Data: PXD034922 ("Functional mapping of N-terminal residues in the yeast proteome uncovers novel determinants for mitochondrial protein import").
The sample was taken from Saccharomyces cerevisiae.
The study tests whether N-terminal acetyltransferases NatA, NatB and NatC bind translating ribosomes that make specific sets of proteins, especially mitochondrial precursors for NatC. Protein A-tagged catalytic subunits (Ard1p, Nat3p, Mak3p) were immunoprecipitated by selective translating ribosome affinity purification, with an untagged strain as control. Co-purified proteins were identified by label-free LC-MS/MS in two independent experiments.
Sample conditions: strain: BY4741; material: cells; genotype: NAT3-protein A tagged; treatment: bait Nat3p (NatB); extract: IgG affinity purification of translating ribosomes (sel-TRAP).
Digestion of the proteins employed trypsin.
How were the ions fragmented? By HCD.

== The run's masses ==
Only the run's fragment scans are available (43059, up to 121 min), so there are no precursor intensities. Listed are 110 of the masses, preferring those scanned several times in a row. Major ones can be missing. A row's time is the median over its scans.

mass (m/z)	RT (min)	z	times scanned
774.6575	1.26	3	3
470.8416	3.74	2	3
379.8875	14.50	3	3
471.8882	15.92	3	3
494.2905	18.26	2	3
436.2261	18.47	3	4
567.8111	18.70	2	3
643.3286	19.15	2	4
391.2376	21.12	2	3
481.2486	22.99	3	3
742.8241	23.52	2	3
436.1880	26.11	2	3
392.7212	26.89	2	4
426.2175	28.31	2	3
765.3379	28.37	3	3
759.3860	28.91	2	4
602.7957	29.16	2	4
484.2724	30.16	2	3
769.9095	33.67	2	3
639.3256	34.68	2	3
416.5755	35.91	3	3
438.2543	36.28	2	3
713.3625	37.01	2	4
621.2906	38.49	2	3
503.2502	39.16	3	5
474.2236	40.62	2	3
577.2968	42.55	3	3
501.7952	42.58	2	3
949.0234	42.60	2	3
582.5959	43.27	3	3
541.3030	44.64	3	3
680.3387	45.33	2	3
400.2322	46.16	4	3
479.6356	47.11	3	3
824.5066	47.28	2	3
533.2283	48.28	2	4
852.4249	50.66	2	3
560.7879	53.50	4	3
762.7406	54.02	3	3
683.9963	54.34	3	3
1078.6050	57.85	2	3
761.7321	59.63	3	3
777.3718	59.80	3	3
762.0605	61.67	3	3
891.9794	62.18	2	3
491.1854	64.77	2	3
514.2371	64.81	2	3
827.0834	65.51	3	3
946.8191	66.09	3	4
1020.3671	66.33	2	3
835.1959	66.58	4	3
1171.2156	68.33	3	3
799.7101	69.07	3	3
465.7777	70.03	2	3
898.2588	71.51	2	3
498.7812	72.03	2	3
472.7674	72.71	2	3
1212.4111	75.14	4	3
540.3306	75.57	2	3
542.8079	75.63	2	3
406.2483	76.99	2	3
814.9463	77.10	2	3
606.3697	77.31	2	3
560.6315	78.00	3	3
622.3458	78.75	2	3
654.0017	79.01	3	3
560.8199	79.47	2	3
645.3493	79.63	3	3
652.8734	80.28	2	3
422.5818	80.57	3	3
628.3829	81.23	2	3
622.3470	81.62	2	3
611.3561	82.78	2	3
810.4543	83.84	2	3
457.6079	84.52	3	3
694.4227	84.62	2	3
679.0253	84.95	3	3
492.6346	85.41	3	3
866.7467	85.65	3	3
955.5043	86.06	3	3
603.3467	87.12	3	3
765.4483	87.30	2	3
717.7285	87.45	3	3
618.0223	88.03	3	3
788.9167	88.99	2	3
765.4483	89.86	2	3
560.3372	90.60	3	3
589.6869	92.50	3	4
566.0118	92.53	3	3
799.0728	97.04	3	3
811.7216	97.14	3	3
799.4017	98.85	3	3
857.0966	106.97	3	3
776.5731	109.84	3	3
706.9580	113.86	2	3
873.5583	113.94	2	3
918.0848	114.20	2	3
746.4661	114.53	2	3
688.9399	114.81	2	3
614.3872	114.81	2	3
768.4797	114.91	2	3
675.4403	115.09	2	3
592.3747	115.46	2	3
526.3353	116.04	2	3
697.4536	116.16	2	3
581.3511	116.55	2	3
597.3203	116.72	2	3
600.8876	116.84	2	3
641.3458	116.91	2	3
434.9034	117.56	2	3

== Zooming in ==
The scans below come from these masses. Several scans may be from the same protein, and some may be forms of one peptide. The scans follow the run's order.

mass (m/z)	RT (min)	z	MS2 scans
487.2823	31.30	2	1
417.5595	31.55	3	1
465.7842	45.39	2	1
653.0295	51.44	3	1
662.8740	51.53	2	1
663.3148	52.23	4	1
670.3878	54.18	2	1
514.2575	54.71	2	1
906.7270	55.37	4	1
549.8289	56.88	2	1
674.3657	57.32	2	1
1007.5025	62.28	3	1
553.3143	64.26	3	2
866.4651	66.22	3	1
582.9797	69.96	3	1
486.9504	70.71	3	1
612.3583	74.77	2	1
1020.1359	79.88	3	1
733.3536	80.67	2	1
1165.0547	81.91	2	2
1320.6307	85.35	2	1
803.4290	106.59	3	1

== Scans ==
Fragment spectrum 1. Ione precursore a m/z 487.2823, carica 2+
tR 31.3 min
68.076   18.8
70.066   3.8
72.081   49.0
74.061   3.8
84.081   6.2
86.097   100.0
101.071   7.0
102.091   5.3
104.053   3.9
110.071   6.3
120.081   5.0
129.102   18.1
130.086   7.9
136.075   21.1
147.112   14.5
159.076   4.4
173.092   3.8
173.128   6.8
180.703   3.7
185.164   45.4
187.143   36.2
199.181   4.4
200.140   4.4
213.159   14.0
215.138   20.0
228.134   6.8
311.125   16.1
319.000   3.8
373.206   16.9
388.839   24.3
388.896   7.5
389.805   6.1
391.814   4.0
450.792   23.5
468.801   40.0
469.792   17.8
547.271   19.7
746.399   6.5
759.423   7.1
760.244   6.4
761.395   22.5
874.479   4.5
Match: VLSLSTPEK [55%]
Assigned peaks:
147.11	y1
373.21	y3
761.40	y7
874.48	y8
213.16	b2
129.10	y1-H2O
130.09	y1-NH3
185.16	a2
70.07	Imm-P
72.08	Imm-V
74.06	Imm-T
84.08	Imm-K-NH3
86.10	Imm-L/I

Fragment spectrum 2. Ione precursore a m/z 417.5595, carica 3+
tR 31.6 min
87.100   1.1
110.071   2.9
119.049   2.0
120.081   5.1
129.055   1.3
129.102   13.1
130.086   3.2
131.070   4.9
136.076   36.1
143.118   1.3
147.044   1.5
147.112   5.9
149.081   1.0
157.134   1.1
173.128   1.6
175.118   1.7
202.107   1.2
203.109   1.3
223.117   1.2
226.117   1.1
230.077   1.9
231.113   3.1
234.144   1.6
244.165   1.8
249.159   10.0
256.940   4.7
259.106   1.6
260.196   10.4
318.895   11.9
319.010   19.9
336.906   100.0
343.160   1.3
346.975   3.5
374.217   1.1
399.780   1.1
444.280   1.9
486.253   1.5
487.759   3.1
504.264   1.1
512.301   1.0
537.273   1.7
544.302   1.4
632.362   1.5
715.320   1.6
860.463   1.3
Match: YINDLKEDLK [99%]
Assigned peaks:
147.11	y1
260.20	y2
504.26	y4
632.36	y5
860.46	y7
487.76	y8++
544.30	y9++
129.10	y1-H2O
130.09	y1-NH3
486.25	y4-H2O
249.16	a2
343.16	internal IND
136.08	Imm-Y

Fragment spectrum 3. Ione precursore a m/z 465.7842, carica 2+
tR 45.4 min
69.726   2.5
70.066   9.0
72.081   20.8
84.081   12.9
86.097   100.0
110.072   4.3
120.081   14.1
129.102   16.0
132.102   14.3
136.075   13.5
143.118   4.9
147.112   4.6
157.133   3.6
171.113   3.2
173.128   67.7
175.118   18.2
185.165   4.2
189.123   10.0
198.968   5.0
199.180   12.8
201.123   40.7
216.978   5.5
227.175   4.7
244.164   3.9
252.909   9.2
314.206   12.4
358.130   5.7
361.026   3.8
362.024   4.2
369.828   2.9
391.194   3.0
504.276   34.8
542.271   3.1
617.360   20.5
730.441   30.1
Match: SILIITDR [99%]
Assigned peaks:
175.12	y1
391.19	y3
504.28	y4
617.36	y5
730.44	y6
201.12	b2
314.21	b3
173.13	a2
199.18	internal IL-CO
227.18	internal IL
86.10	Imm-L/I

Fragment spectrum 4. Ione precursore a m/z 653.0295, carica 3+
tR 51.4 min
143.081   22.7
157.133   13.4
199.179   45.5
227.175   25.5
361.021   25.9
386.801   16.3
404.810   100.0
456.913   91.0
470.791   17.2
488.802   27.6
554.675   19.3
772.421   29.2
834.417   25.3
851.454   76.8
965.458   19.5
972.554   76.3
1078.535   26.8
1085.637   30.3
Match: AAIGTESELLSLNQLNKR [90%]
Assigned peaks:
972.55	y8
1085.64	y9
772.42	y13++
851.45	y15++
143.08	b2

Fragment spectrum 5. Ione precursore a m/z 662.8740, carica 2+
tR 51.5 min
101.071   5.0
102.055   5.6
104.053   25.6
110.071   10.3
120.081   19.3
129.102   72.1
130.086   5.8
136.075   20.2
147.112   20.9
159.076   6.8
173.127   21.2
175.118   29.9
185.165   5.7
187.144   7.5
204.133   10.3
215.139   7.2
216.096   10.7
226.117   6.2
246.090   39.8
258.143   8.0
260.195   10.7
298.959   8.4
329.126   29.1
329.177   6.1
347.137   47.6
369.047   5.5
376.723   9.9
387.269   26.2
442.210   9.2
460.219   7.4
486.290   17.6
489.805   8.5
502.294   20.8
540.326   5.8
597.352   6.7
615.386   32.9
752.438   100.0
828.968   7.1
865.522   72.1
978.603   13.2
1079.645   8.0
Match: MNTLLHLDVIR [99%]
Assigned peaks:
175.12	y1
387.27	y3
502.29	y4
615.39	y5
752.44	y6
376.72	y6++
865.52	y7
978.60	y8
489.81	y8++
1079.65	y9
540.33	y9++
597.35	y10++
246.09	b2
347.14	b3
460.22	b4
329.13	b3-H2O
442.21	b4-H2O
187.14	internal TL-CO
215.14	internal TL
216.10	internal NT
104.05	Imm-M
110.07	Imm-H

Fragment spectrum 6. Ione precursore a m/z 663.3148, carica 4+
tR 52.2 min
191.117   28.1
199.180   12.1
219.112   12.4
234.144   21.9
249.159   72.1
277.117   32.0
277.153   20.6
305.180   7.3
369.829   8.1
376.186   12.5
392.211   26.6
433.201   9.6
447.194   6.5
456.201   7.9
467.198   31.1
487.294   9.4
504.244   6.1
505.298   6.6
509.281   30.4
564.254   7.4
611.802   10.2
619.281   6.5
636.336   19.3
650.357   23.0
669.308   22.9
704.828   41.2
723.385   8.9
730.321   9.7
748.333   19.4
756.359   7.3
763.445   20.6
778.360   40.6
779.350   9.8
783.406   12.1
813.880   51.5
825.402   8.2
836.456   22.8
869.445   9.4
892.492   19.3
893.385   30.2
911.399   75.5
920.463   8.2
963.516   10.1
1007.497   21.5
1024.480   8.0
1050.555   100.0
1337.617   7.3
Match: GGHSQPPSYIAFADSQSHFMLSASK [99%]
Assigned peaks:
234.14	y2
305.18	y3
392.21	y4
505.30	y5
636.34	y6
783.41	y7
920.46	y8
1007.50	y9
504.24	y9++
611.80	y11++
1337.62	y12
669.31	y12++
704.83	y13++
778.36	y14++
813.88	y15++
467.20	b5
564.25	b6
748.33	b8
911.40	b9
456.20	b9++
1024.48	b10
487.29	y5-H2O
730.32	b8-H2O
893.39	b9-H2O
447.19	b9-H2O++
191.12	internal AF-CO
219.11	internal AF
249.16	internal YI-CO
277.15	internal YI

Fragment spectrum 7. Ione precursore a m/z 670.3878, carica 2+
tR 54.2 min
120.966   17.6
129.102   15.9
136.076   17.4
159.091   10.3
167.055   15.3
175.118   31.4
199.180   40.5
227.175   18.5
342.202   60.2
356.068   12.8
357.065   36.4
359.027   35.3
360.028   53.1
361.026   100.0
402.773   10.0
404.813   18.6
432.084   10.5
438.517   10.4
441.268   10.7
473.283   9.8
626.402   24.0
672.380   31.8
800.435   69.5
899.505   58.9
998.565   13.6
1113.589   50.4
Match: ILDVVQQAANLR [99%]
Assigned peaks:
175.12	y1
473.28	y4
672.38	y6
800.44	y7
899.51	y8
998.57	y9
1113.59	y10
227.18	b2
342.20	b3
441.27	b4
199.18	a2

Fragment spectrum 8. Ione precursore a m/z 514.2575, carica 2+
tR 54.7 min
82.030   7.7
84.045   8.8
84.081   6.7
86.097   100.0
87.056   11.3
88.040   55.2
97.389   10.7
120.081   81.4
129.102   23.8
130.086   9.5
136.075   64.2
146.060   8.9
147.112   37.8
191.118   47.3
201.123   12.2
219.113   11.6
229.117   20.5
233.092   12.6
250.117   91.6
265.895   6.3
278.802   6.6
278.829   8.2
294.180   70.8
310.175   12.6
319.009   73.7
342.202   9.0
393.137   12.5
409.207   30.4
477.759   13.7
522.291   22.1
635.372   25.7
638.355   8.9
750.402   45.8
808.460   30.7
Match: NYDLIDFK [99%]
Assigned peaks:
147.11	y1
294.18	y2
409.21	y3
522.29	y4
635.37	y5
750.40	y6
393.14	b3
129.10	y1-H2O
130.09	y1-NH3
87.06	a1
250.12	a2
201.12	internal DL-CO
229.12	internal DL
342.20	internal DLI
84.08	Imm-K-NH3
86.10	Imm-L/I
88.04	Imm-D
120.08	Imm-F
136.08	Imm-Y

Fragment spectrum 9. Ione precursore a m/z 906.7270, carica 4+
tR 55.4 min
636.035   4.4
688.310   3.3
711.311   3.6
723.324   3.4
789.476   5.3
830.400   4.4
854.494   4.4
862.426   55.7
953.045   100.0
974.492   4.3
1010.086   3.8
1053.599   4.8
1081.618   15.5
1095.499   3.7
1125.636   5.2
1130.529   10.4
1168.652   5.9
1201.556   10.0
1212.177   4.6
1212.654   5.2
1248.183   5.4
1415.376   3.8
Match: YSNSNVHNTLASSSGSLPTESALLLQQRPPSVLR [60%]
Assigned peaks:
789.48	y14++
953.05	y17++
1081.62	y20++
1168.65	y22++
1212.18	y23++
1130.53	b10
1201.56	b11
688.31	b13++
723.32	b14-NH3++

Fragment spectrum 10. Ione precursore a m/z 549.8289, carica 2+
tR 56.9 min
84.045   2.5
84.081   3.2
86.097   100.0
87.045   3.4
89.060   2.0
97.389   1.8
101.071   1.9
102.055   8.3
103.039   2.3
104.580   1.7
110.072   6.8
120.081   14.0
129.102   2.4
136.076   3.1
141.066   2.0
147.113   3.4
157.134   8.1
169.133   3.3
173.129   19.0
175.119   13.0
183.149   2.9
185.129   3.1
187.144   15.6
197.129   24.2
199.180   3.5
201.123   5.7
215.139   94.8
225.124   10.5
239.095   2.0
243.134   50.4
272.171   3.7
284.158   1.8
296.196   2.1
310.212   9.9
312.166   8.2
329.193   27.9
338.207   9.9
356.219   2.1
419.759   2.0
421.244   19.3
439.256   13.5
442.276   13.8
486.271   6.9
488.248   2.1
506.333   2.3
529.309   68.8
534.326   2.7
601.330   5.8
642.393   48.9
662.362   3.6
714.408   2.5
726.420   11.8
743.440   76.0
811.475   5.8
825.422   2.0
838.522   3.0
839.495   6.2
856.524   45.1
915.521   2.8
Match: ELLTLSIGPR [99%]
Assigned peaks:
175.12	y1
272.17	y2
329.19	y3
442.28	y4
529.31	y5
642.39	y6
743.44	y7
856.52	y8
243.13	b2
356.22	b3
312.17	y3-NH3
726.42	y7-NH3
839.50	y8-NH3
419.76	y8-H2O++
225.12	b2-H2O
338.21	b3-H2O
439.26	b4-H2O
102.06	a1
215.14	a2
173.13	internal LS-CO
201.12	internal LS
84.05	Imm-E-H2O
86.10	Imm-L/I

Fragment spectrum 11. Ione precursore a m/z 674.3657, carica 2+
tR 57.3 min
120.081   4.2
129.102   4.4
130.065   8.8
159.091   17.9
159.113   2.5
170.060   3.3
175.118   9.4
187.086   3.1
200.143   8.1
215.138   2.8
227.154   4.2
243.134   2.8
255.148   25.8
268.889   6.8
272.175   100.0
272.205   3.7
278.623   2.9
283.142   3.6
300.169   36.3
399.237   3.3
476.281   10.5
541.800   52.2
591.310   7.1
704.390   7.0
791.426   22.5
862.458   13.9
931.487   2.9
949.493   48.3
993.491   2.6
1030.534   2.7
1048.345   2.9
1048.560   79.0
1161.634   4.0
Match: WIVSASLDSTIR [99%]
Assigned peaks:
175.12	y1
476.28	y4
591.31	y5
704.39	y6
791.43	y7
862.46	y8
949.49	y9
1048.56	y10
1161.63	y11
300.17	b2
399.24	b3
931.49	y9-H2O
272.18	a2
215.14	internal TI
159.09	Imm-W

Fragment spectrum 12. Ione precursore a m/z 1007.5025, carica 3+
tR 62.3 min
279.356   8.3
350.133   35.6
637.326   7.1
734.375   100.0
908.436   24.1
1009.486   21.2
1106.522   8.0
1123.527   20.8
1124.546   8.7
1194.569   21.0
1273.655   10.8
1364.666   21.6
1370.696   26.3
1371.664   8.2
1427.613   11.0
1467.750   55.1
Match: DKPIELLNEEEFQAGLANTSANSSSSLR [60%]
Assigned peaks:
908.44	y9
1009.49	y10
1123.53	y11
1194.57	y12
1364.67	y14
1106.52	y21++

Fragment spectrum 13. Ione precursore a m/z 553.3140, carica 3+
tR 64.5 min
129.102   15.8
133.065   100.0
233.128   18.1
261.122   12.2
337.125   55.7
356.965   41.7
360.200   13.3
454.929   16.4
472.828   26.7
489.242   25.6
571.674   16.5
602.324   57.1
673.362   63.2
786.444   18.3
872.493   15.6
Match: SKFPEIVALAIENAR [90%]
Assigned peaks:
360.20	y3
489.24	y4
602.32	y5
673.36	y6
786.44	y7
872.49	b8

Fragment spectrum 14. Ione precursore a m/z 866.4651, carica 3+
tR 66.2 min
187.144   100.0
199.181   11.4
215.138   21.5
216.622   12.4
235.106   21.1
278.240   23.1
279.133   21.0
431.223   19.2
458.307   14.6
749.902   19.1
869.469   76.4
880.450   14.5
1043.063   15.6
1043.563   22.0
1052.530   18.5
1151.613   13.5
Match: unknown

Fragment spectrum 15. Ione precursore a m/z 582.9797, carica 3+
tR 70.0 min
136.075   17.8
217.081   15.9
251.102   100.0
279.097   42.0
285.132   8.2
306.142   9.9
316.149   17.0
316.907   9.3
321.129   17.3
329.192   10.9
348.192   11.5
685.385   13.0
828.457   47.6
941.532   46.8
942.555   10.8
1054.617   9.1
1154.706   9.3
Match: DYVSEVIIEELKGPR [90%]
Assigned peaks:
329.19	y3
828.46	y7
941.53	y8
1054.62	y9
685.39	y12++
279.10	b2
251.10	a2
217.08	internal SE
316.15	internal VSE
136.08	Imm-Y

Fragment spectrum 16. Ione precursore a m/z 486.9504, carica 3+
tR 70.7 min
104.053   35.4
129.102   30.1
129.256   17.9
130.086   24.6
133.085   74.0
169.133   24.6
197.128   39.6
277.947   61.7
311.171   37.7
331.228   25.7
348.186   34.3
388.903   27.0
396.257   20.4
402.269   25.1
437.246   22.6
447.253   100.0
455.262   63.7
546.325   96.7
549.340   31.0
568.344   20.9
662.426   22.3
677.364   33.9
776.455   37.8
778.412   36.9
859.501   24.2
Match: QAAIALLTMVVNSK [99%]
Assigned peaks:
348.19	y3
447.25	y4
546.33	y5
677.36	y6
778.41	y7
455.26	b5
568.34	b6
129.10	y1-H2O
130.09	y1-NH3
437.25	b5-H2O
104.05	Imm-M

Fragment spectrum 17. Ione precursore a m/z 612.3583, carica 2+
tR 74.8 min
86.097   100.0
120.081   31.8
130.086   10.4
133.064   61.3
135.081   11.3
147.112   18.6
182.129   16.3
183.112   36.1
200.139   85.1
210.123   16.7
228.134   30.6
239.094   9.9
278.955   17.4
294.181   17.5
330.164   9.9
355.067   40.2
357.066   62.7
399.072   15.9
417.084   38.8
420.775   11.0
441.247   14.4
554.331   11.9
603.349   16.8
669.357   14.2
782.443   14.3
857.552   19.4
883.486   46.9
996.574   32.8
Match: QVITLDLFFK [99%]
Assigned peaks:
147.11	y1
294.18	y2
441.25	y3
554.33	y4
669.36	y5
782.44	y6
883.49	y7
996.57	y8
228.13	b2
130.09	y1-NH3
210.12	b2-H2O
200.14	a2
603.35	p-H2O++
330.16	internal TLD
86.10	Imm-L/I
120.08	Imm-F

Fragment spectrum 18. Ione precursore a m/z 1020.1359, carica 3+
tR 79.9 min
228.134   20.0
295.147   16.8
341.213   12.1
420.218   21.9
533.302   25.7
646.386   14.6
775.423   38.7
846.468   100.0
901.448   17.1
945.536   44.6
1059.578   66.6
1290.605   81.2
Match: LSSFDFGNENEDEDEGTLNVAEIITSGR [90%]
Assigned peaks:
420.22	y4
533.30	y5
646.39	y6
775.42	y7
846.47	y8
945.54	y9
1059.58	y10
228.13	internal LN

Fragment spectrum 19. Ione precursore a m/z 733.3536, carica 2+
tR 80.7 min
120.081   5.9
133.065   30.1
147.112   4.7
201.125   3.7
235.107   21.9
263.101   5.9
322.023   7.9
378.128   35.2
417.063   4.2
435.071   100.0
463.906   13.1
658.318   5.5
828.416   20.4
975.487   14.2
Match: DFDLFGLYGGYAK [99%]
Assigned peaks:
147.11	y1
658.32	y6
828.42	y8
975.49	y9
263.10	b2
378.13	b3
201.13	y2-NH3
235.11	a2
120.08	Imm-F

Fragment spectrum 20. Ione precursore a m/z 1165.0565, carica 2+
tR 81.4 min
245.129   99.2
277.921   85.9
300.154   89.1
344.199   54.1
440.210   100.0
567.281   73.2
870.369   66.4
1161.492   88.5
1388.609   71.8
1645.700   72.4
Match: LADISAIEQNLSGFGMDFSGEK [90%]
Assigned peaks:
567.28	y5
870.37	y8
1161.49	y11
1388.61	y13
1645.70	y15
300.15	b3

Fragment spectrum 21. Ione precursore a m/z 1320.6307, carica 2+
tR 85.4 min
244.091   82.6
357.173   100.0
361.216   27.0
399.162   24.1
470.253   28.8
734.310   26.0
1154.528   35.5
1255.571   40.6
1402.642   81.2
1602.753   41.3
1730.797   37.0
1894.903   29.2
Match: DQLINYYQSLFTGYTVEEDSVR [90%]
Assigned peaks:
361.22	y3
1154.53	y10
1255.57	y11
1402.64	y12
1602.75	y14
1730.80	y15
244.09	b2
357.17	b3
470.25	b4

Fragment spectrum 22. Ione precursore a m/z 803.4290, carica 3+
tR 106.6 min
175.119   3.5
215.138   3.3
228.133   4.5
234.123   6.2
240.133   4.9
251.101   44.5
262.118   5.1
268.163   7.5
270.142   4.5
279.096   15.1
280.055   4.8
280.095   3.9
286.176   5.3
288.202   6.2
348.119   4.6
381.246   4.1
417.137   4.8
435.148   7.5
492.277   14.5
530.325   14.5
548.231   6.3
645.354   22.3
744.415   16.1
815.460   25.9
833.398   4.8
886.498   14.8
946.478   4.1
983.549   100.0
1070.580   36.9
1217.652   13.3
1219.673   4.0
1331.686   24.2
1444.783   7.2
Match: DYSSLLATLINFSPAAVDLEIR [99%]
Assigned peaks:
175.12	y1
288.20	y2
530.33	y4
645.35	y5
744.42	y6
815.46	y7
886.50	y8
983.55	y9
492.28	y9++
1070.58	y10
1217.65	y11
1331.69	y12
1444.78	y13
279.10	b2
348.12	b3-H2O
435.15	b4-H2O
548.23	b5-H2O
833.40	b8-H2O
946.48	b9-H2O
251.10	a2
215.14	internal TL
228.13	internal IN
234.12	internal NF-CO
240.13	internal PAA
262.12	internal NF
268.16	internal LAT-H2O
286.18	internal LAT

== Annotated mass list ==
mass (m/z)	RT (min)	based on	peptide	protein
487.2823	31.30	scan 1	VLSLSTPEK (uncertain)	MSW1, if the peptide is right
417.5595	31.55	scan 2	YINDLKEDLK	STO1
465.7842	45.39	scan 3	SILIITDR	SEC1
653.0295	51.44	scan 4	AAIGTESELLSLNQLNKR	SET1
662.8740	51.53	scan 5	MNTLLHLDVIR	UTP21
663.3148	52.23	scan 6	GGHSQPPSYIAFADSQSHFMLSASK	UTP21
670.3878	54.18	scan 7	ILDVVQQAANLR	SNU13
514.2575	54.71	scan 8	NYDLIDFK	SEC1
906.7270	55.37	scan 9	YSNSNVHNTLASSSGSLPTESALLLQQRPPSVLR (uncertain)	SET1, if the peptide is right
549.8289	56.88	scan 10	ELLTLSIGPR	UTP21
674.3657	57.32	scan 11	WIVSASLDSTIR	UTP21
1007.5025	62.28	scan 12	DKPIELLNEEEFQAGLANTSANSSSSLR (uncertain)	SEC1, if the peptide is right
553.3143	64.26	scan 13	SKFPEIVALAIENAR	UTP21
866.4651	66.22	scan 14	unlabelled	-
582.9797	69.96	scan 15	DYVSEVIIEELKGPR	MSW1
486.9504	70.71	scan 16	QAAIALLTMVVNSK	STO1
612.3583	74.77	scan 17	QVITLDLFFK	STO1
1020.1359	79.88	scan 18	LSSFDFGNENEDEDEGTLNVAEIITSGR	ARP9
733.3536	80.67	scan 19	DFDLFGLYGGYAK	SET1
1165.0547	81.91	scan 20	LADISAIEQNLSGFGMDFSGEK	SEC1
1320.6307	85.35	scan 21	DQLINYYQSLFTGYTVEEDSVR	STO1
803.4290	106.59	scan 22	DYSSLLATLINFSPAAVDLEIR	UTP21

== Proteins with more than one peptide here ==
- Scans 2, 16, 17 and 21: 4 peptides of Nuclear cap-binding protein complex subunit 1 (STO1, P34160). These scans cover residues 93-106, 376-385, 556-577 and 657-666 of its 861 residues.
- Scans 3, 8 and 20: 3 peptides of Protein transport protein SEC1 (SEC1, P30619). These scans cover residues 245-252, 387-408 and 474-481 of its 724 residues. Scan 12 may belong here too.
- Scans 4 and 19: 2 peptides of Histone-lysine N-methyltransferase, H3 lysine-4 specific (SET1, P38827). These scans cover residues 602-614 and 919-936 of its 1080 residues. Scan 9 may belong here too.
- Scans 5, 6, 10, 11, 13 and 22: 6 peptides of U3 small nucleolar RNA-associated protein 21 (UTP21, Q06078). These scans cover residues 347-371, 409-423, 599-610, 719-728, 731-741 and 829-850 of its 939 residues.